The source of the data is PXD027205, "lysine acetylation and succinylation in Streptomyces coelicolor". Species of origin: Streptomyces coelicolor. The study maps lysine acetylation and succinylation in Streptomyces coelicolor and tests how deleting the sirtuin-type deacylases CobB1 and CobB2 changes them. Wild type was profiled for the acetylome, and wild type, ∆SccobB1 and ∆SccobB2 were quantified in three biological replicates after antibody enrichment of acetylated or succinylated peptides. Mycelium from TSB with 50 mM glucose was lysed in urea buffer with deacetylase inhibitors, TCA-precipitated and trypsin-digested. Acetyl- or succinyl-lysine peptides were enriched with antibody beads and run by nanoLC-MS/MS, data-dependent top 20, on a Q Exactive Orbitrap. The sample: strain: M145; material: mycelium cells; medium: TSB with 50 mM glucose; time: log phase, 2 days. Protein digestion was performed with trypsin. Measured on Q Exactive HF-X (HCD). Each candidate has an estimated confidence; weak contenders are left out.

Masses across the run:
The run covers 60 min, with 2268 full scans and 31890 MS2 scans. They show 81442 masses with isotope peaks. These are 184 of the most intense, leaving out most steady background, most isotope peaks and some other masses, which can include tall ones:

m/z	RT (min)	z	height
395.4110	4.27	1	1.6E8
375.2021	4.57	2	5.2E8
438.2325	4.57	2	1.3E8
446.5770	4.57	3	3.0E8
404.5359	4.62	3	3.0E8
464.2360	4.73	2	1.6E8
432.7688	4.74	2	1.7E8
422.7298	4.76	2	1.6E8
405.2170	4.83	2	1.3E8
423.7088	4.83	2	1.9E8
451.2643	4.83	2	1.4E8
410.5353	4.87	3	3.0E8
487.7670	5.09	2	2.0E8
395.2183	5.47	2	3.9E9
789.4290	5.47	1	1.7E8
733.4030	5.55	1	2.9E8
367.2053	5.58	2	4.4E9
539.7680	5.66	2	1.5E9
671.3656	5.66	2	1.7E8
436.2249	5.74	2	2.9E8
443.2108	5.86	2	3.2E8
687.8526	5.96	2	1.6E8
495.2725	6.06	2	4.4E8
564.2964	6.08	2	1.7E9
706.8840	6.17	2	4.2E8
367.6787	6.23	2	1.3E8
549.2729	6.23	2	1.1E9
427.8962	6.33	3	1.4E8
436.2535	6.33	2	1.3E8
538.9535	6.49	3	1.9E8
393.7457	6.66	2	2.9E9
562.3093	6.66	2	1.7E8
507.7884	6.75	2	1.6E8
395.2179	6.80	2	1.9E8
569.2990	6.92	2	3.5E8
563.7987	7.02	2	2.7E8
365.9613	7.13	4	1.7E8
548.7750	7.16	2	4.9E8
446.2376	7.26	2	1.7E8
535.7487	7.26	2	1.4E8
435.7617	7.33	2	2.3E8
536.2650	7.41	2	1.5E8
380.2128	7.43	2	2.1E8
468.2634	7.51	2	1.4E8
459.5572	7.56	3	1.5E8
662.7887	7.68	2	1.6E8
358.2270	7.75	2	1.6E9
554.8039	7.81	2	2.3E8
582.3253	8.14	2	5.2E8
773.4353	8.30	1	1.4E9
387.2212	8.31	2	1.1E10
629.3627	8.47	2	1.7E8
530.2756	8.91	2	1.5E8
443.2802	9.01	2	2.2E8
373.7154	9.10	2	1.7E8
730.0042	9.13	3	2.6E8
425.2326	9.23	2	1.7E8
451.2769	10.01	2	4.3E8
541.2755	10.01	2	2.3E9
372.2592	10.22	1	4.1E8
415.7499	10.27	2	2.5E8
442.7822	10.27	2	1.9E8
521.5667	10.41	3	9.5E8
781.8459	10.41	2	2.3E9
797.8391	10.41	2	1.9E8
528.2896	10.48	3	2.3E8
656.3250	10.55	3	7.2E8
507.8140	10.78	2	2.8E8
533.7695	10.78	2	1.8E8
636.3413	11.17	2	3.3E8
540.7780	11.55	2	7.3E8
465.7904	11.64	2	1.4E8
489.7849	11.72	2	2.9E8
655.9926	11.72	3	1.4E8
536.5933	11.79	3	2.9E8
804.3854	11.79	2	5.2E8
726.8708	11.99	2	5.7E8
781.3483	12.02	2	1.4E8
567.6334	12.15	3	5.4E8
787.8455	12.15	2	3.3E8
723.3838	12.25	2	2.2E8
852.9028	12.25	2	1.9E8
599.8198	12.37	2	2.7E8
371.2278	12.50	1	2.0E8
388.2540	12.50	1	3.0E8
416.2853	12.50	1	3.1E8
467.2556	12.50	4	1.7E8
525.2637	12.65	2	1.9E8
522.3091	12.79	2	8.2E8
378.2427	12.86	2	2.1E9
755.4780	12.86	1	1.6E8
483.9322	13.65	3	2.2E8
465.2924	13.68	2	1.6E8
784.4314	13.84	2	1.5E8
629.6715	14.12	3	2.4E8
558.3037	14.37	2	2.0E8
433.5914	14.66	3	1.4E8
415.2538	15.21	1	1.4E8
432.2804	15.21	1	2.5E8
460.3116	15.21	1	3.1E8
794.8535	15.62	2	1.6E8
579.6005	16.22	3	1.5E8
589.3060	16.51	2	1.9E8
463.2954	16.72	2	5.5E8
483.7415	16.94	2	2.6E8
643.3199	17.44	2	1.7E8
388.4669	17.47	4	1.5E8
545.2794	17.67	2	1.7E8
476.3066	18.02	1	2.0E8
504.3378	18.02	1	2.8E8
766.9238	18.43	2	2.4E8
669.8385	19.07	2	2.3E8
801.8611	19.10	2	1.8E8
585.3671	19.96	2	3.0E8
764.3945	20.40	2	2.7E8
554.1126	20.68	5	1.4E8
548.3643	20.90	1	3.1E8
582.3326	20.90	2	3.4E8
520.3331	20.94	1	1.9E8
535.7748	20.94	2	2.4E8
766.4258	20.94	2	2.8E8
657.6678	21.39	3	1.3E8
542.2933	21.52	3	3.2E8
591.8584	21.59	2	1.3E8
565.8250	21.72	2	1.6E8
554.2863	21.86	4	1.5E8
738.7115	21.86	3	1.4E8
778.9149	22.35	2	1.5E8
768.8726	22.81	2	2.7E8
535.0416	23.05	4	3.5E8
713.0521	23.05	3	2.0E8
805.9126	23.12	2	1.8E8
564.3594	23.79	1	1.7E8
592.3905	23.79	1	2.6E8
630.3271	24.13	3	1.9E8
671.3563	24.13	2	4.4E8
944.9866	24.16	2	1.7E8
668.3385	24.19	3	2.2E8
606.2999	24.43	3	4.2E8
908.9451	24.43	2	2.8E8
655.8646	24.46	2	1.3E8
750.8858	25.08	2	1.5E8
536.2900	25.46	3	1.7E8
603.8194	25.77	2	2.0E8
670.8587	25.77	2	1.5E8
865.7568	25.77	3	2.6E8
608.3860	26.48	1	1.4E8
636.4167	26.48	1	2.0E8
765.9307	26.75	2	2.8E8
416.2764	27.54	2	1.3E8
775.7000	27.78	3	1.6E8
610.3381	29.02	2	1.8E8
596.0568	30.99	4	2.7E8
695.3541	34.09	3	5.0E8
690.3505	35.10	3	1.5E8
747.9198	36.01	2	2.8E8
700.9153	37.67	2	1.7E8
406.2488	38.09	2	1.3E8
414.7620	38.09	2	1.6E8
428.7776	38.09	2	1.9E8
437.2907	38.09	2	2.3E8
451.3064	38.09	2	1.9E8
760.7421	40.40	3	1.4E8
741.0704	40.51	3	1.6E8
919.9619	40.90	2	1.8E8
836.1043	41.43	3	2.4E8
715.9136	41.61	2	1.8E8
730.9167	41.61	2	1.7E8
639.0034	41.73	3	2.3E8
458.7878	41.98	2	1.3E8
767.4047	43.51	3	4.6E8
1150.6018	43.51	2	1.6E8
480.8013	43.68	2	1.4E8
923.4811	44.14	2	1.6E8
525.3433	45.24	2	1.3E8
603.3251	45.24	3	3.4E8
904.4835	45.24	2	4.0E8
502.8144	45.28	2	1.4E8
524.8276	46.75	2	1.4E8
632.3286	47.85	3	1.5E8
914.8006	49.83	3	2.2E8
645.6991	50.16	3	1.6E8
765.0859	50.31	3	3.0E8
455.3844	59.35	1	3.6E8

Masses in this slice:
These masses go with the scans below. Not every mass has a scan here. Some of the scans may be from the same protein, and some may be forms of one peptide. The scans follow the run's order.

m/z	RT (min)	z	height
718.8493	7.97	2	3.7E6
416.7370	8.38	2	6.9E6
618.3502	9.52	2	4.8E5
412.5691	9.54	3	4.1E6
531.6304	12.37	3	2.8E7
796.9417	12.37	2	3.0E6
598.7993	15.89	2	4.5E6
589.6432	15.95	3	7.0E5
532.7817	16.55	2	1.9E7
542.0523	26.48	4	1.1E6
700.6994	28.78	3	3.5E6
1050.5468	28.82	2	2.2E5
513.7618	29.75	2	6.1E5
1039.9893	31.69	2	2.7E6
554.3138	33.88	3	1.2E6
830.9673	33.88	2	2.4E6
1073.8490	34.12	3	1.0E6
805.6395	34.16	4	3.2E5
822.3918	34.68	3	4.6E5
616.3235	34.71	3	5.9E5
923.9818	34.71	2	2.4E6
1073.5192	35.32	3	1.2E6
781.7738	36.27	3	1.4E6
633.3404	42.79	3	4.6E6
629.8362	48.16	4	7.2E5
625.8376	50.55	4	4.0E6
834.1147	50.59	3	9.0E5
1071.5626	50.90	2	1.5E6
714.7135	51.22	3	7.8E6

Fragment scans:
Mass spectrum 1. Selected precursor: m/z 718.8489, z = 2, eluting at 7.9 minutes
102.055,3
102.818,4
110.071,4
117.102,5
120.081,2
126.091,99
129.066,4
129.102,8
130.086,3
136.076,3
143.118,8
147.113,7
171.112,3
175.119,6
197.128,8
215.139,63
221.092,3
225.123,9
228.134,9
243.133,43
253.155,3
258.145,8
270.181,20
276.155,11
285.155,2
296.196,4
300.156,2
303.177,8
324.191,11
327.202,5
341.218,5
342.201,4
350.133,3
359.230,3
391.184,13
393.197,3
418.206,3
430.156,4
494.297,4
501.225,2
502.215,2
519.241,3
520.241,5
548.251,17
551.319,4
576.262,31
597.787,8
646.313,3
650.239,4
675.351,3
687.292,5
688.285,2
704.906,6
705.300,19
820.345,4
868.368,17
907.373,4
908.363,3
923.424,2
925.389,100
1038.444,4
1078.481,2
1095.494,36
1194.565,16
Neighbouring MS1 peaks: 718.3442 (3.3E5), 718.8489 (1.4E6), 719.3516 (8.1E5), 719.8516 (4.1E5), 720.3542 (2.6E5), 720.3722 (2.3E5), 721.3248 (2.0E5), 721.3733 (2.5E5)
Sequence: EIVK[Acetyl]GYEGQDEK, confident, 99%
Annotated peaks:
y8	925.389
imm. K(ac)-NH3	126.091
a2	215.139
b2	243.133
y9	1095.494
y5	576.262
int VK[Acetyl]	270.181
y6	705.300
y7	868.368
y9++	548.251
y10	1194.565
y3	391.184
b3-H2O	324.191
y2	276.155
int K[Acetyl]G	228.134
b2-H2O	225.123
imm. K(ac)	143.118
y1-H2O	129.102
y2-H2O	258.145
y10++	597.787
y1	147.113
int VK[Acetyl]G	327.202
y6-H2O	687.292
int K[Acetyl]GYE	520.241
b5-H2O	551.319
b4-H2O	494.297
b3	342.201
y8-H2O	907.373
int EGQD	430.156
y4	519.241
y8-NH3	908.363
y1-NH3	130.086
imm. Y	136.076
a1	102.055
int GYE	350.133
int GY	221.092
y4-NH3	502.215
y4-H2O	501.225
y6-NH3	688.285

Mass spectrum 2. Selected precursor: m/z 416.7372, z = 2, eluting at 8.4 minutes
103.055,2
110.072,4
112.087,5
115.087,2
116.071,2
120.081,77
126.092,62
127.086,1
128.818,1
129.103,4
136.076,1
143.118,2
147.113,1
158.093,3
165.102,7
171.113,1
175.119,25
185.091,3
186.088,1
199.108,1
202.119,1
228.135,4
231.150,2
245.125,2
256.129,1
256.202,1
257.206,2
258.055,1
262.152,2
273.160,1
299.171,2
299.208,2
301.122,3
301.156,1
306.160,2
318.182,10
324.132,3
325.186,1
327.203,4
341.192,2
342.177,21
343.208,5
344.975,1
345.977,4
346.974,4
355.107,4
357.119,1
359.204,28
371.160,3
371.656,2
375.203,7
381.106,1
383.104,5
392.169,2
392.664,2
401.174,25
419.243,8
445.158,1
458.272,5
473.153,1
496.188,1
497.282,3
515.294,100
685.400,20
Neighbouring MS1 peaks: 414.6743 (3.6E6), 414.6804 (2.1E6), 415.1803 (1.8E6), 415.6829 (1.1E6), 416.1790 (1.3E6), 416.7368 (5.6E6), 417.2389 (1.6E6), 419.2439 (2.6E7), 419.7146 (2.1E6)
Sequence: FK[Acetyl]GVPSR, confident, 99%
Annotated peaks:
y5	515.294
imm. F	120.081
imm. K(ac)-NH3	126.092
y3	359.204
y1	175.119
y3-NH3	342.177
y6	685.400
b2	318.182
b3	375.203
y4	458.272
imm. R-NH3	112.087
y6++	343.208
int K[Acetyl]GV	327.203
int K[Acetyl]G	228.135
y1-NH3	158.093
int PS	185.091
y5-H2O	497.282
imm. K(ac)	143.118
y3-H2O	341.192
y2	262.152
y2-NH3	245.125
b2-NH3	301.156

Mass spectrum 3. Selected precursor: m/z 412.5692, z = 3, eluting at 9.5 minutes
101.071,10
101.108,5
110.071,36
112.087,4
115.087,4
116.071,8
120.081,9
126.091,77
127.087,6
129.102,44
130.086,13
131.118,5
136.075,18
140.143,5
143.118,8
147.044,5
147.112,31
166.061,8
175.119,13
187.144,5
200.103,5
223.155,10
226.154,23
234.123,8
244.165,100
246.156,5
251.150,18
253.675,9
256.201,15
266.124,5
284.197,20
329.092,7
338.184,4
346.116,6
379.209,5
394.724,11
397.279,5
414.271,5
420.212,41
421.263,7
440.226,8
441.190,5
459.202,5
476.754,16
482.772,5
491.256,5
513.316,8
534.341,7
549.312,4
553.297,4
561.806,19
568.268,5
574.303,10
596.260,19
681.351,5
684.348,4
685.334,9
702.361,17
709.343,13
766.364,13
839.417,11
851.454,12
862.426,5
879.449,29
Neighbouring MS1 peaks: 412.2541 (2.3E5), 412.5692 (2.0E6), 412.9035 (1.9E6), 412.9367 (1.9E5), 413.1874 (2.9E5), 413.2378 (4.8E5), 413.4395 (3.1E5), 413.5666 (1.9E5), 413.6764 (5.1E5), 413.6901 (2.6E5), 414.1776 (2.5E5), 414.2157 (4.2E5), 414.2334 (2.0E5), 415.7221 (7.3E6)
Sequence: LK[Acetyl]LHQC[Carbamidomethyl]GLPK, confident, 99%
Annotated peaks:
y2	244.165
imm. K(ac)-NH3	126.091
y1-H2O	129.102
y7++	420.212
imm. H	110.071
y1	147.112
b7	879.449
y2-H2O	226.154
b2	284.197
y9++	561.806
int LH	251.150
y6	702.361
y8++	476.754
a2	256.201
y1-NH3	130.086
a7	851.454
y7	839.417
y5	574.303
int LH-CO	223.155
imm. Q	101.071
y6-NH3	685.334
b7++	440.226
imm. K(ac)	143.118
b4	534.341
int QC[Carbamidomethyl]G	346.116
b3	397.279
int HQ	266.124
y4	414.271
int QC[Carbamidomethyl]GL	459.202
b7-NH3	862.426
int LHQ	379.209
imm. K	101.108
int K[Acetyl]LHQ	549.312
y9-NH3++	553.297

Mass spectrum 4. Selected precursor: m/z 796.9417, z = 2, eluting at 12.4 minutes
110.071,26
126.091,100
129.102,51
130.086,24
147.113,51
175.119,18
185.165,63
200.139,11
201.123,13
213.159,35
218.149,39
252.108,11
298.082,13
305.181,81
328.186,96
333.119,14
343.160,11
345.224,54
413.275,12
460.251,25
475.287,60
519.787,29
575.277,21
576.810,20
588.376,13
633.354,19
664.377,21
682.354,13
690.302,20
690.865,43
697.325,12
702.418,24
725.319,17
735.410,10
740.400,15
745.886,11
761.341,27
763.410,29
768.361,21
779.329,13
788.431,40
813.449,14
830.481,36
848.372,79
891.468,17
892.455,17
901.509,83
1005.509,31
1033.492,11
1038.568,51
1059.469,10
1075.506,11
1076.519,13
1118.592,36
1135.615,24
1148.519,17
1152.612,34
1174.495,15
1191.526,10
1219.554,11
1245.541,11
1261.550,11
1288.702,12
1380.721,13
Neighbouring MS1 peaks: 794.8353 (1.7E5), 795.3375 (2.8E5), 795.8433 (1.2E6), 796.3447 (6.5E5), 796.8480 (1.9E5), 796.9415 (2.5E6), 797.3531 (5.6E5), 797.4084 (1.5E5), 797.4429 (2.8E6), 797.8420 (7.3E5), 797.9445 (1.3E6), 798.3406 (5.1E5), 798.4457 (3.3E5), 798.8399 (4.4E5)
Sequence: LVDLNHAQNIK[Acetyl]SAK, confident, 99%
Annotated peaks:
imm. K(ac)-NH3	126.091
b3	328.186
y8	901.509
y3	305.181
a2	185.165
y4	475.287
y1-H2O	129.102
y1	147.113
y9	1038.568
y12++	690.865
p-NH3++	788.431
y2	218.149
b10	1118.592
b2	213.159
y10	1152.612
b9	1005.509
y9++	519.787
b7	763.410
imm. H	110.071
y6	702.418
y1-NH3	130.086
y10++	576.810
y11++	633.354
b8	891.468
y13++	740.400
y7-NH3	813.449
y2-NH3	201.123
y5	588.376
y12-NH3++	682.354
y12	1380.721
b11	1288.702
int NH	252.108
int DLN	343.160
y2-H2O	200.139
a7	735.410

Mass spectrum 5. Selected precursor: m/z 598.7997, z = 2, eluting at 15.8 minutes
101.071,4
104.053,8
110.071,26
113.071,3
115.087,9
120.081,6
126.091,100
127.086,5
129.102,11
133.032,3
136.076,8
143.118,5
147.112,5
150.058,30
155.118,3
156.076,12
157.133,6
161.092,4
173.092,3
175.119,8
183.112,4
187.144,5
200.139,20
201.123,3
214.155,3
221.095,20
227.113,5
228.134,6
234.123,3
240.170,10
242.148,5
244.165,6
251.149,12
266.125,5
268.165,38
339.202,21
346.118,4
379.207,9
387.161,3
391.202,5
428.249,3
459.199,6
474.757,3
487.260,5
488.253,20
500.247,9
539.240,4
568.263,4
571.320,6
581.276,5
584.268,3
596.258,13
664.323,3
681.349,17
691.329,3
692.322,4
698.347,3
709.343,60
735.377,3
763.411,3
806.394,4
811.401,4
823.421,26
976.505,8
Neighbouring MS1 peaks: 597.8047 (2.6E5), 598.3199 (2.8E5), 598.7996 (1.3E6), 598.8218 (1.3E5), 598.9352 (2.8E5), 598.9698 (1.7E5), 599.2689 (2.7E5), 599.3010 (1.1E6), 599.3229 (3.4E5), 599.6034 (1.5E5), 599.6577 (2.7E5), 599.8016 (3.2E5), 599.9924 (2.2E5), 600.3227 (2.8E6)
Sequence: LHQC[Carbamidomethyl]GLPK[Acetyl]AM, confident, 99%
Annotated peaks:
imm. K(ac)-NH3	126.091
b6	709.343
int GLP	268.165
y1	150.058
imm. H	110.071
int PK[Acetyl]A	339.202
y2	221.095
y4	488.253
a6	681.349
b5	596.258
b2	251.149
b3	379.207
imm. M	104.053
b8	976.505
int QC[Carbamidomethyl]GL	459.199
y3	391.202
imm. K(ac)	143.118
b6-NH3	692.322
int QC[Carbamidomethyl]G	346.118
a5	568.263
imm. Q	101.071
b4	539.240
b7	806.394
b6-H2O	691.329

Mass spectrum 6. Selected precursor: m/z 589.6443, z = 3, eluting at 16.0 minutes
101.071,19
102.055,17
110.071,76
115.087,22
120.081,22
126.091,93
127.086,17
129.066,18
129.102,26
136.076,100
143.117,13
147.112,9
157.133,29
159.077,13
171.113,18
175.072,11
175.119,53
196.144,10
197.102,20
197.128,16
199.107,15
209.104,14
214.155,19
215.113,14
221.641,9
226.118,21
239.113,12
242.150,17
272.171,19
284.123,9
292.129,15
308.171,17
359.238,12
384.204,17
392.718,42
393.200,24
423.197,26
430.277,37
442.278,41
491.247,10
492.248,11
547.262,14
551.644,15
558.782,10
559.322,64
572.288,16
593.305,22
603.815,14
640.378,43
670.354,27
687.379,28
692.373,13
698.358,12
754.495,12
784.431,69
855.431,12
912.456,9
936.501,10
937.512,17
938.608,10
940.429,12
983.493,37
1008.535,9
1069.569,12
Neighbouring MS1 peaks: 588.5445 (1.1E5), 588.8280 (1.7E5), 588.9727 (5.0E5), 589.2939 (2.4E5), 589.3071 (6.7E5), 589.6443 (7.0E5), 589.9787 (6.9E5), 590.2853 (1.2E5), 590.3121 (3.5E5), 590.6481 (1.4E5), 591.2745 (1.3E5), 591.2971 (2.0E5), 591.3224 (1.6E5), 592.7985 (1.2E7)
Sequence: AGYVK[Acetyl]HGLDPQEAALR, confident, 99%
Annotated peaks:
imm. Y	136.076
imm. K(ac)-NH3	126.091
imm. H	110.071
y7	784.431
y5	559.322
y1	175.119
y7++	392.718
b9	983.493
y4	430.277
y6	687.379
y6-NH3	670.354
int HGLD	423.197
int PQ	226.118
a2	101.071
b2	129.066
int GL	171.113
y7-NH3++	384.204
int K[Acetyl]H	308.171
imm. E	102.055
b3	292.129
y11++	603.815
imm. K(ac)	143.117
y3	359.238
b6	698.358
y10	1069.569
b9++	492.248

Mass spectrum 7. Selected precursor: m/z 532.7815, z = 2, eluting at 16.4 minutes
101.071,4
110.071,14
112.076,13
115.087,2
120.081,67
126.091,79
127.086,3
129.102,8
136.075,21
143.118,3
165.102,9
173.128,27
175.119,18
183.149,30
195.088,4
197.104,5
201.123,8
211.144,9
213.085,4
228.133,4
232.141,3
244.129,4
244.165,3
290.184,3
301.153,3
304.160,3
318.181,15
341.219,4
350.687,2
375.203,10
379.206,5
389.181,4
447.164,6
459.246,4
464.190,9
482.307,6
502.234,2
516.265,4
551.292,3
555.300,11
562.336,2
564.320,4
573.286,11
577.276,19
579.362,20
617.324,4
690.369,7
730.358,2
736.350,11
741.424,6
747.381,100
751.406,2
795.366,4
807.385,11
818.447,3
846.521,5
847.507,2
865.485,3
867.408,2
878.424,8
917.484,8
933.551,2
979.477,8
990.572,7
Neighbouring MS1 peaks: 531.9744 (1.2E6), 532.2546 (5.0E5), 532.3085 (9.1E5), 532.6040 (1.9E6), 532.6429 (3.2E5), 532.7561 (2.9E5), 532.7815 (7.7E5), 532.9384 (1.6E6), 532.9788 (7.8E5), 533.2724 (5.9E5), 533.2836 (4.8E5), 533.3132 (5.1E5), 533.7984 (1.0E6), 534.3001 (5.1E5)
Sequence: FK[Acetyl]GIIC[Carbamidomethyl]ER, confident, 99%
Annotated peaks:
y6	747.381
imm. K(ac)-NH3	126.091
imm. F	120.081
y4	577.276
y1	175.119
b2	318.181
b3	375.203
y3	464.190
y7	917.484
y3-NH3	447.164
int K[Acetyl]GI	341.219
y7++	459.246
b2-NH3	301.153
imm. K(ac)	143.118
a2	290.184
y2	304.160
y6-NH3	730.358

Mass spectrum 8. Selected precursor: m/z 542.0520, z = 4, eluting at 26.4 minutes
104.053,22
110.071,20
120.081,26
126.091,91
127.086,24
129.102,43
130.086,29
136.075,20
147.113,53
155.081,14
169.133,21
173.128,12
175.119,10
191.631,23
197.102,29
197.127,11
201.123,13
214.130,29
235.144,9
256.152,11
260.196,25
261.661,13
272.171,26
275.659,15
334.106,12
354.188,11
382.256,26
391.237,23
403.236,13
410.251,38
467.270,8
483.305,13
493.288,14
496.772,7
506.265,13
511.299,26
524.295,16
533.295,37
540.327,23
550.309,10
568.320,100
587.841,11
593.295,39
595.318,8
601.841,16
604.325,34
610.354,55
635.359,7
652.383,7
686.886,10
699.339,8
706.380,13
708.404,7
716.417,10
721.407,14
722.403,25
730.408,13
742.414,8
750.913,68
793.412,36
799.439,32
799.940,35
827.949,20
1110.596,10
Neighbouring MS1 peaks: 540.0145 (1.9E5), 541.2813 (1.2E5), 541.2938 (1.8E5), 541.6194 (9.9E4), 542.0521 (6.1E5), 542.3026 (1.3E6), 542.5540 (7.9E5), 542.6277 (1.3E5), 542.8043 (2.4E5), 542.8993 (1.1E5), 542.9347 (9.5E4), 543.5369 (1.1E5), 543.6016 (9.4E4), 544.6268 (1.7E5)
Sequence: GRPVTGPGNRPLK[Acetyl]SLSDMLK, confident, 99%
Annotated peaks:
b6	568.320
imm. K(ac)-NH3	126.091
y13++	750.913
y1	147.113
y1-H2O	129.102
y5	593.295
b4	410.251
y14+++	533.295
y7	793.412
y14++ iso1	799.940
y14++	799.439
b2	214.130
b2-NH3	197.102
y1-NH3	130.086
b5	511.299
a4	382.256
p+++	722.403
y2	260.196
int GP-CO	127.086
a6	540.327
y3	391.237
imm. M	104.053
int PV-CO	169.133
y15++	827.949
b12++	601.841
b6-H2O++	275.659
b14-H2O++	721.407
b5-H2O	493.288
int GP	155.081
y6	706.380
int VT	201.123
b14++	730.408
y4	506.265
a5	483.305
int SDM	334.106
int VT-CO	173.128
int PV	197.127
b5++	256.152
b6-H2O	550.309
b10++	496.772
int PGNRPL	635.359

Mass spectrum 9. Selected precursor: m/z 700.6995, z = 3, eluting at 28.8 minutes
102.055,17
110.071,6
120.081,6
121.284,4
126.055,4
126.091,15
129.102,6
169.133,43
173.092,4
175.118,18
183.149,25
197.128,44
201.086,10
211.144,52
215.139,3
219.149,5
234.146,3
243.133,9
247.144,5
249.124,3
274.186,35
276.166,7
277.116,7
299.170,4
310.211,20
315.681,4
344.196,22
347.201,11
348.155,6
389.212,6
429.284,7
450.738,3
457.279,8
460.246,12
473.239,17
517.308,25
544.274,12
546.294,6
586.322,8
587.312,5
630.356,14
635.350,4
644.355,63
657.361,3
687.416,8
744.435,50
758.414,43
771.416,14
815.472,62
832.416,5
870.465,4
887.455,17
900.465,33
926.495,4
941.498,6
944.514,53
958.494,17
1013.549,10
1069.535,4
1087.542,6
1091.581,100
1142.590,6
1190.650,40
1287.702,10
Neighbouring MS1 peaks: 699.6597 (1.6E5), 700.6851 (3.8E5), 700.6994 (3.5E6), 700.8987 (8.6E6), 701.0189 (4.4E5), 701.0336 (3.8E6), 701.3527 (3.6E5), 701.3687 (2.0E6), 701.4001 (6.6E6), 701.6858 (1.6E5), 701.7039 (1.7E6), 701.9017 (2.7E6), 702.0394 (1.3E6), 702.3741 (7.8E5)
Sequence: KLETDLAELEAEGAK[Acetyl]ADVR, confident, 99%
Annotated peaks:
y7	758.414
y2	274.186
b8	900.465
y1	175.118
imm. E	102.055
y8	887.455
y9	958.494
imm. K(ac)-NH3	126.091
y5	630.356
b7	771.416
y4	460.246
y10++	544.274
b9	1013.549
y10	1087.542
b10	1142.590
y3	389.212
int GAK[Acetyl]	299.170
y5++	315.681
b8++	450.738

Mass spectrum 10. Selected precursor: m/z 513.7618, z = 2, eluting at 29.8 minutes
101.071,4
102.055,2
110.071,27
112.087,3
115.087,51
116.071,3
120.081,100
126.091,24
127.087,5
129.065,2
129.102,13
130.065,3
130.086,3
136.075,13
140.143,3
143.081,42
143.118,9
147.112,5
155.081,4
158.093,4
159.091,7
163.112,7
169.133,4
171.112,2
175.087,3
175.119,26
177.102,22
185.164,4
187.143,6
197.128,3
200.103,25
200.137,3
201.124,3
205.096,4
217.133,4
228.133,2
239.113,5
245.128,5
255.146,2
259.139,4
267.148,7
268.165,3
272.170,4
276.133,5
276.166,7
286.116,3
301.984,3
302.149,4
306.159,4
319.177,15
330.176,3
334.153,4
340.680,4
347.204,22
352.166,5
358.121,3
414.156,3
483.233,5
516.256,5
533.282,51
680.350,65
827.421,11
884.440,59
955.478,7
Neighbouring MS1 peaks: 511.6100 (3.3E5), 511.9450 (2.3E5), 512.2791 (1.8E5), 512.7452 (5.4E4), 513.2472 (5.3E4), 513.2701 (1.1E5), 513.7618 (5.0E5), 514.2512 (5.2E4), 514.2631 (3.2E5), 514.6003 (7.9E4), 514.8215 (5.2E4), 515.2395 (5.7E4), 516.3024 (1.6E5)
Sequence: AAGFFWATR, confident, 99%
Annotated peaks:
imm. F	120.081
y5	680.350
y7	884.440
a2	115.087
y4	533.282
b2	143.081
y1	175.119
b3	200.103
int GF-CO	177.102
y3	347.204
y6	827.421
imm. W	159.091
y2	276.166
y8	955.478
y4++	267.148
int AGF	276.133
y4-NH3	516.256
int GFF	352.166
y1-NH3	158.093
int GF	205.096
y2-NH3	259.139
int FW	334.153
int FW-CO	306.159
int AG-CO	101.071
y5++	340.680
imm. R-NH3	112.087
y3-NH3	330.176
int AG	129.065

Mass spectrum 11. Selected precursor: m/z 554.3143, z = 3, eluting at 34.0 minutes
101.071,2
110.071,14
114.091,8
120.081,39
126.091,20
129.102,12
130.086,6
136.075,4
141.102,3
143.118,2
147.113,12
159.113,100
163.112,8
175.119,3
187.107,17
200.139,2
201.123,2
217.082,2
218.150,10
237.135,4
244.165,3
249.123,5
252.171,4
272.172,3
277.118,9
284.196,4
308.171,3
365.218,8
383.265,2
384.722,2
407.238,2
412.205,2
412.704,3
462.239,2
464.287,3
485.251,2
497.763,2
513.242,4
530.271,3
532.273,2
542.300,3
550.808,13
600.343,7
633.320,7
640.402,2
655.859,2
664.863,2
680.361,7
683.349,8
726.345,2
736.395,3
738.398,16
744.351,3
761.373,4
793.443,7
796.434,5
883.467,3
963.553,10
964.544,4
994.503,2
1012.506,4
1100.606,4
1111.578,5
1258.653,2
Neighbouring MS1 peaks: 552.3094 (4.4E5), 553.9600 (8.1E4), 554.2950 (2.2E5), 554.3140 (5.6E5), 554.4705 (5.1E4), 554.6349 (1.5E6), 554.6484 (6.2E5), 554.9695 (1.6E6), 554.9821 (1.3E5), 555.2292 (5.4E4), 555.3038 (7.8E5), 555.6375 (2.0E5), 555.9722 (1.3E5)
Sequence: LK[Acetyl]VVSAFLQTSNSPK, confident, 98%
Annotated peaks:
imm. F	120.081
imm. K(ac)-NH3	126.091
y1	147.113
y1-H2O	129.102
y13-H2O++	680.361
y6	633.320
y1-NH3	130.086
b2	284.196
y7	761.373
y2	244.165
y7-NH3	744.351
y5	532.273
b3	383.265
imm. K(ac)	143.118
imm. Q	101.071
b6	640.402

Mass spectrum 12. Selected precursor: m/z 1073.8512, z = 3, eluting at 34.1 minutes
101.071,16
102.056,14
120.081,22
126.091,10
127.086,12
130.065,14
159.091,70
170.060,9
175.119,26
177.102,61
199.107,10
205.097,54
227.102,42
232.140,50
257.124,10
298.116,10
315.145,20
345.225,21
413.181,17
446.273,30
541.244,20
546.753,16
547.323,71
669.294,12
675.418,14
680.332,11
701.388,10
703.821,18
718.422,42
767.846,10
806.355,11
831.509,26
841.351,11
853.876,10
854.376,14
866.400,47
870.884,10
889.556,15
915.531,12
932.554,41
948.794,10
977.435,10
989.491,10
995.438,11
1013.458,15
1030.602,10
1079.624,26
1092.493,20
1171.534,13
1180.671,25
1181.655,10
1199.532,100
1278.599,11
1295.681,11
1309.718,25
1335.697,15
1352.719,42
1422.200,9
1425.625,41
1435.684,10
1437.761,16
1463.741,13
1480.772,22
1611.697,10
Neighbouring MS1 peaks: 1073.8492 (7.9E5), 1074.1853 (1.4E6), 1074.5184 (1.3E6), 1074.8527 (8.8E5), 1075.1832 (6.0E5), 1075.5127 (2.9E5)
Sequence: GFEPPAREEGEPEWQQGDTFTLK[Carbamyl]TTLGR, fairly confident, 90%
Annotated peaks:
b11	1199.532
y5	547.323
imm. W	159.091
a2	177.102
b2	205.097
y2	232.140
y6	718.422
int EP	227.102
y12	1352.719
b13	1425.625
y8	932.554
y4	446.273
y1	175.119
y9	1079.624
y7	831.509
y10	1180.671
imm. F	120.081
y13	1480.772
y3	345.225
int PEWQ	541.244
int WQ	315.145
b4-H2O	413.181
imm. Q	101.071
b9	1013.458
y12-NH3	1335.697
imm. E	102.056
y13-NH3	1463.741
a11	1171.534
y8-NH3	915.531
int PPAREE	680.332
b14++	806.355
int EP-CO	199.107
y6-NH3	701.388
b14	1611.697
int QQ	257.124

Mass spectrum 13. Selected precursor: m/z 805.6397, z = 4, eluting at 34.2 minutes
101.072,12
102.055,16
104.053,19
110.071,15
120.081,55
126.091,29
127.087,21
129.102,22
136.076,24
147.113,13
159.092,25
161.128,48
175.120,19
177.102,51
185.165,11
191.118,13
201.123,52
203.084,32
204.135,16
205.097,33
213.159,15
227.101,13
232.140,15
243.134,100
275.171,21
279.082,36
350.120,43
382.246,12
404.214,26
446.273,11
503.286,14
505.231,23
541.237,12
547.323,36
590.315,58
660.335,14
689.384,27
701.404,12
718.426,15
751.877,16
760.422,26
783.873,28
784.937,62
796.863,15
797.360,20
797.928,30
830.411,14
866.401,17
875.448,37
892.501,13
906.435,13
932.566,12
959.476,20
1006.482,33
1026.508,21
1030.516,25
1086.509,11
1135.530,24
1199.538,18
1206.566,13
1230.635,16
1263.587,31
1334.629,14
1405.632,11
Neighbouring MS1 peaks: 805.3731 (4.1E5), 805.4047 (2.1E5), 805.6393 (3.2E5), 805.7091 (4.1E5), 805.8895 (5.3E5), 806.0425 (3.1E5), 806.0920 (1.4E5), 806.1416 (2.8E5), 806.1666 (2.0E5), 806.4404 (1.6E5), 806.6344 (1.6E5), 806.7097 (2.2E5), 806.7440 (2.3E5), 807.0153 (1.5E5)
Sequence: GFEPPAREEGEPEWQQGDTFTLK[Carbamyl]TTLGR, tentative, 40%; something else, tentative, 60%
Annotated peaks:
imm. F	120.081
a2	177.102
y5	547.323
b2	205.097
imm. W	159.092
b14-H2O++	797.360
y1	175.120
b11	1199.538
b8-H2O	866.401
imm. E	102.055
y2	232.140
y6	718.426
imm. Q	101.072
y8	932.566
y6-NH3	701.404
y4	446.273

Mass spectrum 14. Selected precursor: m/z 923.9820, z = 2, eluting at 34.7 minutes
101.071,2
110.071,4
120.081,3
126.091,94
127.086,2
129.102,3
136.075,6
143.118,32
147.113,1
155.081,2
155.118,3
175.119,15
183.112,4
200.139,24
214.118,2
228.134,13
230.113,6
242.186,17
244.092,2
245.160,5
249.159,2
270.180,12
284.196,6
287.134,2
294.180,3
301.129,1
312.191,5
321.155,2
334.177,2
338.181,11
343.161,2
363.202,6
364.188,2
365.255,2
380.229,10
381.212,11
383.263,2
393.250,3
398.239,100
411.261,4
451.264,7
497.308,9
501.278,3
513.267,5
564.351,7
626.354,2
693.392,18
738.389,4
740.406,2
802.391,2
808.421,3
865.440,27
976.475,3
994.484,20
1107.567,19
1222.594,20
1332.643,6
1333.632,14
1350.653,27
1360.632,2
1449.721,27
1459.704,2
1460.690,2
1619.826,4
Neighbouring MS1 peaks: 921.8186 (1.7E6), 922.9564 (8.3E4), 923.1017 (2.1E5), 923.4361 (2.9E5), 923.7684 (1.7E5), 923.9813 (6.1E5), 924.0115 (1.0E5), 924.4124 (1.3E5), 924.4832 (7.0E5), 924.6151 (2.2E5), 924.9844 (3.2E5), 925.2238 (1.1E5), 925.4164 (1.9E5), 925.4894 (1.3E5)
Sequence: NLK[Acetyl]VQDLEGDELLYR, confident, 99%
Annotated peaks:
b3	398.239
imm. K(ac)-NH3	126.091
imm. K(ac)	143.118
y11	1350.653
y12	1449.721
y7	865.440
a2	200.139
y8	994.484
y10	1222.594
y9	1107.567
y5	693.392
int K[Acetyl]V-CO	242.186
y1	175.119
y11-NH3	1333.632
b2	228.134
int K[Acetyl]V	270.180
b3-NH3	381.212
y2	338.181
b3-H2O	380.229
b4	497.308
y3	451.264
y4	564.351
int LK[Acetyl]	284.196
y11-H2O	1332.643
imm. Y	136.075
int K[Acetyl]VQD	513.267
y13	1619.826
y6	808.421
y8-H2O	976.475
imm. Q	101.071
int LK[Acetyl]V	383.263
int QD	244.092
y2-NH3	321.155
int VQD	343.161

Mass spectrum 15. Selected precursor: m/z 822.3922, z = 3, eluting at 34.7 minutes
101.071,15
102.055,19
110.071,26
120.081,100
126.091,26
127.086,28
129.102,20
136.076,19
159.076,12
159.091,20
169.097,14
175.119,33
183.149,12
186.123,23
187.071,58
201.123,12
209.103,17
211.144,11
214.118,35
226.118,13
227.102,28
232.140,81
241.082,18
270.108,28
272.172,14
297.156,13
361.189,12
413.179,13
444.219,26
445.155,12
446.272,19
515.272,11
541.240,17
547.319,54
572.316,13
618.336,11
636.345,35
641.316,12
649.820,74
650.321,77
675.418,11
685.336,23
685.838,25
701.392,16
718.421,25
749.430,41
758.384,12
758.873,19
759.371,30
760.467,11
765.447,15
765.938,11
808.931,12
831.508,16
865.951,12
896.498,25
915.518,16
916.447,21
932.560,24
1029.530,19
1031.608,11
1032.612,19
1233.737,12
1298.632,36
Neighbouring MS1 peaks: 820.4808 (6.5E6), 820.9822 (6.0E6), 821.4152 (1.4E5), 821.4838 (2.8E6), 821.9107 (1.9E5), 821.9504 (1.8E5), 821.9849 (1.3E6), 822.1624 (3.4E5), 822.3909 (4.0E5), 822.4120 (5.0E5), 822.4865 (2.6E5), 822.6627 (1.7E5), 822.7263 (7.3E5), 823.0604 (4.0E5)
Sequence: EEGEPEWQQGDTFTLK[Carbamyl]TTLGR, tentative, 40%; something else, tentative, 60%
Annotated peaks:
imm. F	120.081
y2	232.140
y5	547.319
y1	175.119
y6	718.421
y8	932.560
imm. W	159.091
a1	102.055
y4	446.272
b2-H2O	241.082
int PEWQ	541.240
y6-NH3	701.392
y7	831.508
y8-NH3	915.518
imm. Q	101.071
int PEW	413.179
b4	445.155

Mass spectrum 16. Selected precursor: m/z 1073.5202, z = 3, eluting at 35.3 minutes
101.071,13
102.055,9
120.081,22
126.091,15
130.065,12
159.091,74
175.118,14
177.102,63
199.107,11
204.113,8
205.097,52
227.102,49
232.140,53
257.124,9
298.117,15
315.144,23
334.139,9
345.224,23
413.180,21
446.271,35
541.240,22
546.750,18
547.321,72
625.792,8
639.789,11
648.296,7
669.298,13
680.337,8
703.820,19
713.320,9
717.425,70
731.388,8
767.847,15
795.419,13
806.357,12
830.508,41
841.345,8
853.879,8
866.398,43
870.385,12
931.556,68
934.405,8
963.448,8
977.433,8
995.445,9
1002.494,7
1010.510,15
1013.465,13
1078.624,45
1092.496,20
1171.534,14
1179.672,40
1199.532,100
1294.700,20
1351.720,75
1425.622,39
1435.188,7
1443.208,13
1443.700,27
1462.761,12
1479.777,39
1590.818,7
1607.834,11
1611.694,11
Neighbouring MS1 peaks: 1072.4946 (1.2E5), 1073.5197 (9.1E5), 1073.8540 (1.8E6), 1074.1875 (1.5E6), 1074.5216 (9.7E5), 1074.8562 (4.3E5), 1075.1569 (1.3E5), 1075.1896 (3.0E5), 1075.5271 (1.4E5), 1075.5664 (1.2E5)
Relative to scan 12, the neutral mass is about 0.99 Da lighter. The peaks in common include scan 12's b13, b14, b14++, y1, y2, y3, y4 and y5. Shifted by that mass: scan 12's y6 to 717.425, y7 to 830.508, y8 to 931.556, y9 to 1078.624, y10 to 1179.672.
Sequence: GFEPPAREEGEPEWQQGDTFTLK[Acetyl]TTLGR, confident, 99%
Annotated peaks:
b11	1199.532
y12	1351.720
imm. W	159.091
y5	547.321
y6	717.425
y8	931.556
a2	177.102
y2	232.140
b2	205.097
int EP	227.102
y9	1078.624
y7	830.508
y10	1179.672
y13	1479.777
b13	1425.622
y4	446.271
y25++ iso1	1443.700
int WQ	315.144
y3	345.224
int PEWQ	541.240
imm. F	120.081
b4-H2O	413.180
y11	1294.700
imm. K(ac)-NH3	126.091
y17++	1010.510
y1	175.118
a11	1171.534
y14-H2O++	795.419
int PEWQQ	669.298
b9	1013.465
y25++	1443.208
imm. Q	101.071
y13-NH3	1462.761
b14++	806.357
b15++	870.385
b14	1611.694
y14	1607.834
b12-H2O++	639.789
int EP-CO	199.107
imm. E	102.055
b13++	713.320
b3	334.139
int QQ	257.124
y13-H2O++	731.388
b16++	934.405
int PPAREE	680.337
y14-NH3	1590.818

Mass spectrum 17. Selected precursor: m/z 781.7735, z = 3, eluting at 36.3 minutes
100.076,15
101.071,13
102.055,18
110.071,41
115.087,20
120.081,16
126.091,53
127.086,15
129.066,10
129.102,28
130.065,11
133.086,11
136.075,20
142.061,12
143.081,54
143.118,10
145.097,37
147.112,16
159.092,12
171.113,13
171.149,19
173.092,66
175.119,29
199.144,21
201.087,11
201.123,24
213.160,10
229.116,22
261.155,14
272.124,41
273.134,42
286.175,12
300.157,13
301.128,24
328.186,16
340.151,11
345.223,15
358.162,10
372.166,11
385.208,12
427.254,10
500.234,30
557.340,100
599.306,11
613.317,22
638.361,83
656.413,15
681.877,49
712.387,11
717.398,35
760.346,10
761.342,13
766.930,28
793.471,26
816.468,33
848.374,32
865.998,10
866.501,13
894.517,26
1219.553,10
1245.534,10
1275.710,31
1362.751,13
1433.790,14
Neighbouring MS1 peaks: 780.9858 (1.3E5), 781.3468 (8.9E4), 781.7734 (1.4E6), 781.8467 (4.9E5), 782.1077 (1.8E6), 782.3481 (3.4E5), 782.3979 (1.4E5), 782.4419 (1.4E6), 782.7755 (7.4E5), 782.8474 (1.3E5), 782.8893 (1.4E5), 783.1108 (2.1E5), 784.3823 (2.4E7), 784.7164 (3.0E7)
Sequence: AAELDLVVVASPNK[Acetyl]THVPLATR, confident, 99%
Annotated peaks:
y5	557.340
y11++	638.361
int AT	173.092
b2	143.081
imm. K(ac)-NH3	126.091
y12++	681.877
b3	272.124
imm. H	110.071
int AT-CO	145.097
y13++	717.398
y15++	816.468
y11	1275.710
b5	500.234
y1	175.119
y14++	766.930
y7	793.471
y8	894.517
int LD-CO	201.123
b6	613.317
int LD	229.116
int VV	199.144
a2	115.087
int VV-CO	171.149
imm. E	102.055
int DLV	328.186
y6	656.413
y13	1433.790
int VA	171.113
y16++ iso1	866.501
y12	1362.751
int LAT	286.175
b4	385.208
int AE	201.087
b7	712.387
int ELD-H2O	340.151
int ELD	358.162
imm. K(ac)	143.118
int LV	213.160
y16++	865.998
int DLVV	427.254

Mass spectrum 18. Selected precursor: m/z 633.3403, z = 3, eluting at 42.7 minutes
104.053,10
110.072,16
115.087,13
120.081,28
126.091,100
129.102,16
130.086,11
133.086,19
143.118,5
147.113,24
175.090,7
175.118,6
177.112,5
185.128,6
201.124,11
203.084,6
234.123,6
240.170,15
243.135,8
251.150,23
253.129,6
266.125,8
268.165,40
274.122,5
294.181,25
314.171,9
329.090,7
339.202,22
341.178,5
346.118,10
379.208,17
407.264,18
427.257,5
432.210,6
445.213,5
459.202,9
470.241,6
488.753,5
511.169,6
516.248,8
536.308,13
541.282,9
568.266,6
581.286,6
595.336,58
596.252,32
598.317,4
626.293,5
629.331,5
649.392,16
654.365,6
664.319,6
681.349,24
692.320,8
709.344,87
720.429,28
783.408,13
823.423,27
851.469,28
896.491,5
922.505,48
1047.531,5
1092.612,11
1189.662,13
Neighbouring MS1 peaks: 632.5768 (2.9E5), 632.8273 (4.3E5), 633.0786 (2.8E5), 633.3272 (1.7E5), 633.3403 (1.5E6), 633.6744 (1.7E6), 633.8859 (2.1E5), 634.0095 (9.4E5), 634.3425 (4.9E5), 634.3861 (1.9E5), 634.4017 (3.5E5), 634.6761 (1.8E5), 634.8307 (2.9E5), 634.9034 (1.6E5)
Compared with scan 5, this peptide measures about 701.41 Da heavier. The peaks in common include scan 5's b2, b3 and b6. Moved by the same mass: scan 5's y1 to 851.469 (y7 here), y2 to 922.505 (y8 here), y3 to 1092.612 (y9 here), y4 to 1189.662 (y10 here).
Sequence: LHQC[Carbamidomethyl]GLPK[Acetyl]AMALELFK, confident, 99%
Annotated peaks:
imm. K(ac)-NH3	126.091
b6	709.344
y10++	595.336
y8	922.505
int PK[Acetyl]	268.165
y6	720.429
y7	851.469
imm. F	120.081
y2	294.181
y1	147.113
a6	681.349
b2	251.150
int PK[Acetyl]A	339.202
y3	407.264
b3	379.208
y1-H2O	129.102
y5	649.392
imm. H	110.072
int PK[Acetyl]-CO	240.170
y10	1189.662
y4	536.308
y9	1092.612
y1-NH3	130.086
imm. M	104.053
int QC[Carbamidomethyl]G	346.118
int ALE	314.171
int PK[Acetyl]AMA	541.282
int QC[Carbamidomethyl]GL	459.202
int HQ	266.125
b6-NH3	692.320
int LE	243.135
int AM-CO	175.090
b10-NH3++	581.286
int AL	185.128
int PK[Acetyl]AMAL	654.365
int AM	203.084
int PK[Acetyl]AM	470.241
int MALE	445.213
b9	1047.531
imm. K(ac)	143.118
int ALEL	427.257
b8++	488.753
int AMA	274.122

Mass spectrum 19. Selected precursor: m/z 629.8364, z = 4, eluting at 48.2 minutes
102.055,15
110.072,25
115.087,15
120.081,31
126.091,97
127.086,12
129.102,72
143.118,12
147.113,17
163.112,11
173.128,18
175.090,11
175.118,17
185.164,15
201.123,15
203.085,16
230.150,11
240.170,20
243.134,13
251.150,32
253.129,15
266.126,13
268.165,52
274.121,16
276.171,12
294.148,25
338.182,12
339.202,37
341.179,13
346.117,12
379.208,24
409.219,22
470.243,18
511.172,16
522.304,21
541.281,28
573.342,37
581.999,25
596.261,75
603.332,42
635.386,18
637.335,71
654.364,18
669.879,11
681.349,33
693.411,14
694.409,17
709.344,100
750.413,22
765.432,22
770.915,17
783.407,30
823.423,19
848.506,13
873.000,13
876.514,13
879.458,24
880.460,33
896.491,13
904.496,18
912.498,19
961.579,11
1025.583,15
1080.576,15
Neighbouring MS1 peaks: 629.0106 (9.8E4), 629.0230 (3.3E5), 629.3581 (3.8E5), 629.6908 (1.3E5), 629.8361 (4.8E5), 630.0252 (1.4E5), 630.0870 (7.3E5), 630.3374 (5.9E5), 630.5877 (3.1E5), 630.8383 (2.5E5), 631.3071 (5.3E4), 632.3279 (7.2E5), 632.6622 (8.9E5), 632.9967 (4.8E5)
Against scan 18, this peptide measures about 618.32 Da heavier. Recurring here: that scan's b2, b3, b6 and y1. Shifted by that mass, divided by the ion's charge: scan 18's y2 to 912.498 (y7 here), y3 to 1025.583 (y8 here), y10++ to 904.496 (y15++ here).
Sequence: LHQC[Carbamidomethyl]GLPK[Acetyl]AMALELFKPFVM[Oxidation]K, confident, 99%
Annotated peaks:
b6	709.344
imm. K(ac)-NH3	126.091
b5	596.261
y1-H2O	129.102
y5	637.335
int GLP	268.165
y15+++	603.332
int PK[Acetyl]A	339.202
y5-CH4SO	573.342
a6	681.349
b2	251.150
imm. F	120.081
int PK[Acetyl]AMA	541.281
y2	294.148
imm. H	110.072
b3	379.208
y6	765.432
y7	912.498
int PK[Acetyl]AM	470.243
y15++	904.496
int PK[Acetyl]AMAL	654.364
y1	147.113
y13++	770.915
int AMA	274.121
y8	1025.583
imm. E	102.055
y7-CH4SO	848.506
imm. K(ac)	143.118
int QC[Carbamidomethyl]G	346.117
y11++	669.879
y2-CH4SO	230.150
y8-CH4SO	961.579

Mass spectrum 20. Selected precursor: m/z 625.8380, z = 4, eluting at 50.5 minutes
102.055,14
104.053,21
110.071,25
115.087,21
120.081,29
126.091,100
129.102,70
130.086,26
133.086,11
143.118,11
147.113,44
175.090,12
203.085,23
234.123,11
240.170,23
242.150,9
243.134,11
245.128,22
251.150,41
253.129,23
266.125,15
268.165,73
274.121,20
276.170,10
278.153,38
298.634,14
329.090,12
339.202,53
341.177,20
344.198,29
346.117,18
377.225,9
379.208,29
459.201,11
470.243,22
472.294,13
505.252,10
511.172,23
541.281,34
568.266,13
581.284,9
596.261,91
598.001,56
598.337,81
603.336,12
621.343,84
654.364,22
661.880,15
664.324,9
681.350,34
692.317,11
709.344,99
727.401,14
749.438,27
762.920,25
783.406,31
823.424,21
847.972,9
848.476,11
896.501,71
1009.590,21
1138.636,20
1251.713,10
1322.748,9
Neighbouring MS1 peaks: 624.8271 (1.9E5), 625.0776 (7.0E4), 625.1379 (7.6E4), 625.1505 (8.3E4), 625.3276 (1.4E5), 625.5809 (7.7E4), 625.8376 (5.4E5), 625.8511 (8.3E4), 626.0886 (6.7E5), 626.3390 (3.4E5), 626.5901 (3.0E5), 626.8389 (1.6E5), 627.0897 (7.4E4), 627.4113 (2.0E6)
Compared with scan 19, the neutral mass is about 15.99 Da lighter. The peaks in common include that scan's b2, b3, b5, b6 and y1. Moved by the same mass: scan 19's y2 to 278.153, y5 to 621.343, y6 to 749.438, y7 to 896.501, y8 to 1009.590.
Sequence: LHQC[Carbamidomethyl]GLPK[Acetyl]AMALELFKPFVMK, confident, 99%
Annotated peaks:
imm. K(ac)-NH3	126.091
b6	709.344
b5	596.261
y5	621.343
y15+++ iso1	598.337
int PK[Acetyl]	268.165
y7	896.501
y1-H2O	129.102
y15+++	598.001
int PK[Acetyl]A	339.202
y1	147.113
b2	251.150
y2	278.153
int PK[Acetyl]AMA	541.281
a6	681.350
b3	379.208
imm. F	120.081
int PFV	344.198
y6	749.438
y1-NH3	130.086
y13++	762.920
imm. H	110.071
int PK[Acetyl]-CO	240.170
int AM	203.085
int PF	245.128
int PK[Acetyl]AMAL	654.364
int PK[Acetyl]AM	470.243
imm. M	104.053
y8	1009.590
int AMA	274.121
y9	1138.636
int QC[Carbamidomethyl]G	346.117
int HQ	266.125
y11++	661.880
imm. E	102.055
b5++	298.634
y12++	727.401
int KPFV	472.294
a5	568.266
int AM-CO	175.090
y14++ iso1	848.476
imm. K(ac)	143.118
b6-NH3	692.317
int LE	243.134
int QC[Carbamidomethyl]GL	459.201
int FK	276.170
y10	1251.713
int K[Acetyl]A	242.150
y3	377.225
y11	1322.748
y14++	847.972
b10-NH3++	581.284

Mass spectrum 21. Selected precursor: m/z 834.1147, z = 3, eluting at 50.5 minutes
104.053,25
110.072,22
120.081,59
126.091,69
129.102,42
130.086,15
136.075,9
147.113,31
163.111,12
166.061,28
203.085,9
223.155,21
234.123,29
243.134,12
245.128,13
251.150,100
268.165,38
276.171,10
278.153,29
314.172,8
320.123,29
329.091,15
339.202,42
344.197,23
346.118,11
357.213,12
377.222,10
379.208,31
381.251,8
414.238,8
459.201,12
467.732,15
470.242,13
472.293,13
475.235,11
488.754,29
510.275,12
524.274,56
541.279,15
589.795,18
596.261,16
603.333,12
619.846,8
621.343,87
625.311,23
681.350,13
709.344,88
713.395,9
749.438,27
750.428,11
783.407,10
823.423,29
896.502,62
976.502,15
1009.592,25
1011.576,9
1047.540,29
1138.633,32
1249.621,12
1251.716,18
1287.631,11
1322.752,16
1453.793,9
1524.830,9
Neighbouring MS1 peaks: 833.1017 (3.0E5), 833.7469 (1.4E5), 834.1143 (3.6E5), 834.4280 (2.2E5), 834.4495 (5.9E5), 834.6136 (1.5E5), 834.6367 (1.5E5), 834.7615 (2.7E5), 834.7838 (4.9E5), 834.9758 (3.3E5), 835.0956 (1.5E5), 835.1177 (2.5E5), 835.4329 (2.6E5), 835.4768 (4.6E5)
Same neutral mass as scan 20, in a different charge state and at about the same time. Recurring here: scan 20's y3, y5, y6, y7, y8, y9, y10 and y11.
Sequence: LHQC[Carbamidomethyl]GLPK[Acetyl]AMALELFKPFVMK, confident, 99%
Annotated peaks:
b2	251.150
b6	709.344
y5	621.343
imm. K(ac)-NH3	126.091
y7	896.502
imm. F	120.081
b9++	524.274
y1-H2O	129.102
int PK[Acetyl]A	339.202
int PK[Acetyl]	268.165
y9	1138.633
b3	379.208
y1	147.113
b9	1047.540
b8++	488.754
y2	278.153
y6	749.438
y8	1009.592
imm. M	104.053
int PFV	344.197
b11++	625.311
imm. H	110.072
a2	223.155
y10	1251.716
b10++	589.795
b5	596.261
y11	1322.752
b8	976.502
int PK[Acetyl]AMA	541.279
y1-NH3	130.086
int PK[Acetyl]AM	470.242
int PF	245.128
int KPFV	472.293
a6	681.350
int QC[Carbamidomethyl]GL	459.201
b11	1249.621
int LE	243.134
int QC[Carbamidomethyl]G	346.118
int PFVM	475.235
int FK	276.171
y3	377.222
int AM	203.085
y13	1524.830
y12	1453.793
int LPK[Acetyl]	381.251
int ALE	314.172

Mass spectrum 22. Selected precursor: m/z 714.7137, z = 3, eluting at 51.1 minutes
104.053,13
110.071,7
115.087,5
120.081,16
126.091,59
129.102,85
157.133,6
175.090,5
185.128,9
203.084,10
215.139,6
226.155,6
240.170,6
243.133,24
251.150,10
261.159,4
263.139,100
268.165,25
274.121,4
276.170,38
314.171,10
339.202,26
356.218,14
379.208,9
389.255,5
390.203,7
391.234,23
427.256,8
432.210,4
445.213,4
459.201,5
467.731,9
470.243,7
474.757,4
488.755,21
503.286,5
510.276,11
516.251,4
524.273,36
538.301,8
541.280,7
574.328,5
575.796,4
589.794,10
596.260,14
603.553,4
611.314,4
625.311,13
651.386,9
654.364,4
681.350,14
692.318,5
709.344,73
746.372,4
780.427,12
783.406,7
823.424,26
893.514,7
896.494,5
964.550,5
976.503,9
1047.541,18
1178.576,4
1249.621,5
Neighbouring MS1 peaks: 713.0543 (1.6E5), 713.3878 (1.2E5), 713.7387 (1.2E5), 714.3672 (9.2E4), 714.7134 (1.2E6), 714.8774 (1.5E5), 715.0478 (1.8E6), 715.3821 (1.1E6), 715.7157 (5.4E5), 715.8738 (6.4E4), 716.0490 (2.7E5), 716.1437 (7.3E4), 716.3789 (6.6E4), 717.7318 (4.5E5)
Relative to scan 18, the neutral mass is about 244.12 Da heavier. Shared peaks include scan 18's b2, b3, b6, b8++ and b9. Moved by the same mass: scan 18's y1 to 391.234 (y3 here), y2 to 538.301 (y4 here), y3 to 651.386 (y5 here), y4 to 780.427 (y6 here), y5 to 893.514 (y7 here).
Sequence: LHQC[Carbamidomethyl]GLPK[Acetyl]AMALELFKPF, confident, 99%
Annotated peaks:
y2	263.139
b6	709.344
imm. K(ac)-NH3	126.091
int FK	276.170
b9++	524.273
int PK[Acetyl]A	339.202
int PK[Acetyl]	268.165
int LE	243.133
y3	391.234
b8++	488.755
b9	1047.541
imm. F	120.081
int LEL	356.218
a6	681.350
b5	596.260
b11++	625.311
imm. M	104.053
y6	780.427
b2	251.150
int AM	203.084
b10++	589.794
int ALE	314.171
b8	976.503
b3	379.208
y5	651.386
int AL	185.128
y4	538.301
int ALEL	427.256
int PK[Acetyl]AMA	541.280
y7	893.514
int PK[Acetyl]AM	470.243
imm. H	110.071
int ELF	390.203
int AL-CO	157.133
int PK[Acetyl]-CO	240.170
int LE-CO	215.139
int KP	226.155
y8	964.550
b11	1249.621
int AM-CO	175.090
int LFK	389.255
int QC[Carbamidomethyl]GL	459.201
b6-NH3	692.318
int LELF	503.286
int AMA	274.121
b13++	746.372
int MALE	445.213
int PK[Acetyl]AMAL	654.364
int LF	261.159
b10	1178.576

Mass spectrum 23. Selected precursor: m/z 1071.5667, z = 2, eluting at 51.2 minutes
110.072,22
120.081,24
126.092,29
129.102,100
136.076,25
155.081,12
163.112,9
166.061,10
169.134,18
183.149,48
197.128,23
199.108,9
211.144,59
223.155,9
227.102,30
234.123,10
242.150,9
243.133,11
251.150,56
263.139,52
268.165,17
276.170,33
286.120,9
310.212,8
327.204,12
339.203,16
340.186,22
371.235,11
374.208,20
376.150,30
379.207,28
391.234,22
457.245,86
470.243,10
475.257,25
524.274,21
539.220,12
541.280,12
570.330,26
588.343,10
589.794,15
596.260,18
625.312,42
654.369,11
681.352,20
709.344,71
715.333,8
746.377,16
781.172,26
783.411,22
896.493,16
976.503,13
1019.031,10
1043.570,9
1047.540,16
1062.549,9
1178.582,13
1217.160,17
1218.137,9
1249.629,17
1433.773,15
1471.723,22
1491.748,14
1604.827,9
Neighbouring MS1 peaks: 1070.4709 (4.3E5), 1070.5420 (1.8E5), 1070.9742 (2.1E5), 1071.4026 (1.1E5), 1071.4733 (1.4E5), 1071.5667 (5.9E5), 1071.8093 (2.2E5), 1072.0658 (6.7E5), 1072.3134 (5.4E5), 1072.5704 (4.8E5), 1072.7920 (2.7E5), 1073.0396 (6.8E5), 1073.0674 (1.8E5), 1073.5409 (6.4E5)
Same neutral mass as scan 22, in a different charge state and at about the same time. Recurring here: scan 22's b9, b9++, b10, b10++, b11++, b13++, y2 and y3.
Sequence: LHQC[Carbamidomethyl]GLPK[Acetyl]AMALELFKPF, confident, 99%
Annotated peaks:
b6	709.344
b2	251.150
y2	263.139
b11++	625.312
imm. K(ac)-NH3	126.092
b3	379.207
imm. F	120.081
y3	391.234
imm. H	110.072
b9++	524.274
y3-NH3	374.208
a6	681.352
b5	596.260
int GLP	268.165
b13++	746.377
b9	1047.540
int PK[Acetyl]A	339.203
b10++	589.794
y12	1433.773
b13	1491.748
b10	1178.582
b8	976.503
int PK[Acetyl]AMA	541.280
int PK[Acetyl]AM	470.243
b14	1604.827
a2	223.155

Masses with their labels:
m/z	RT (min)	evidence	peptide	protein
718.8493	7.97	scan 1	EIVK[Acetyl]GYEGQDEK	rpoC
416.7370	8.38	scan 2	FK[Acetyl]GVPSR	rpoC
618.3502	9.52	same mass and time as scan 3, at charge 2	LK[Acetyl]LHQC[Carbamidomethyl]GLPK	rpoC
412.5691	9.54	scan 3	LK[Acetyl]LHQC[Carbamidomethyl]GLPK	rpoC
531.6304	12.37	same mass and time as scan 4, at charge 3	LVDLNHAQNIK[Acetyl]SAK	rpoC
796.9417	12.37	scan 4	LVDLNHAQNIK[Acetyl]SAK	rpoC
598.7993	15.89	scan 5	LHQC[Carbamidomethyl]GLPK[Acetyl]AM	rpoC
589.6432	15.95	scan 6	AGYVK[Acetyl]HGLDPQEAALR	Oxidoreductase (Q9RDA4)
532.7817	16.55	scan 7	FK[Acetyl]GIIC[Carbamidomethyl]ER	rpoC
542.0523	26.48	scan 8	GRPVTGPGNRPLK[Acetyl]SLSDMLK	rpoC
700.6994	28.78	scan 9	KLETDLAELEAEGAK[Acetyl]ADVR	rpoC
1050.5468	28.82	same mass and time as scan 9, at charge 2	KLETDLAELEAEGAK[Acetyl]ADVR	rpoC
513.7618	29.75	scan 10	AAGFFWATR	rpoC
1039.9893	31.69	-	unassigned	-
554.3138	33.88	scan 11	LK[Acetyl]VVSAFLQTSNSPK	rpoC
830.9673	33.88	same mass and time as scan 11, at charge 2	LK[Acetyl]VVSAFLQTSNSPK	rpoC
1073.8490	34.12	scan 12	GFEPPAREEGEPEWQQGDTFTLK[Carbamyl]TTLGR	rpoC
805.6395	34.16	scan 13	GFEPPAREEGEPEWQQGDTFTLK[Carbamyl]TTLGR (only a guess)	rpoC, if the peptide is right
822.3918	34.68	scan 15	EEGEPEWQQGDTFTLK[Carbamyl]TTLGR (only a guess)	rpoC, if the peptide is right
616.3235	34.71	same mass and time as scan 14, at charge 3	NLK[Acetyl]VQDLEGDELLYR	rpoC
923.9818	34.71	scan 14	NLK[Acetyl]VQDLEGDELLYR	rpoC
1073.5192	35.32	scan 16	GFEPPAREEGEPEWQQGDTFTLK[Acetyl]TTLGR	rpoC
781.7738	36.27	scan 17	AAELDLVVVASPNK[Acetyl]THVPLATR	Oxidoreductase (Q9RDA4)
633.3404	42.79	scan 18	LHQC[Carbamidomethyl]GLPK[Acetyl]AMALELFK	rpoC
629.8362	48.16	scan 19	LHQC[Carbamidomethyl]GLPK[Acetyl]AMALELFKPFVM[Oxidation]K	rpoC
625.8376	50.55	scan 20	LHQC[Carbamidomethyl]GLPK[Acetyl]AMALELFKPFVMK	rpoC
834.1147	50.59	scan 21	LHQC[Carbamidomethyl]GLPK[Acetyl]AMALELFKPFVMK	rpoC
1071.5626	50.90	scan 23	LHQC[Carbamidomethyl]GLPK[Acetyl]AMALELFKPF	rpoC
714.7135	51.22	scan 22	LHQC[Carbamidomethyl]GLPK[Acetyl]AMALELFKPF	rpoC

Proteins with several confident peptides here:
- Scans 1, 2, 3, 4, 5, 7, 8, 9, 10, 11, 12, 14, 16, 18, 19, 20, 21, 22 and 23: 15 peptides of DNA-directed RNA polymerase subunit beta' (rpoC, Q8CJT1). These scans cover residues 70-77, 107-113, 176-194, 228-242, 296-310, 388-407, 436-458, 460-473, 638-665, 713-721 and 739-750 of its 1299 residues. Scans 13 and 15 may belong here too.
- Scans 6 and 17: 2 peptides of Oxidoreductase (SCO2847, Q9RDA4). These scans cover residues 72-93 and 258-273 of its 360 residues.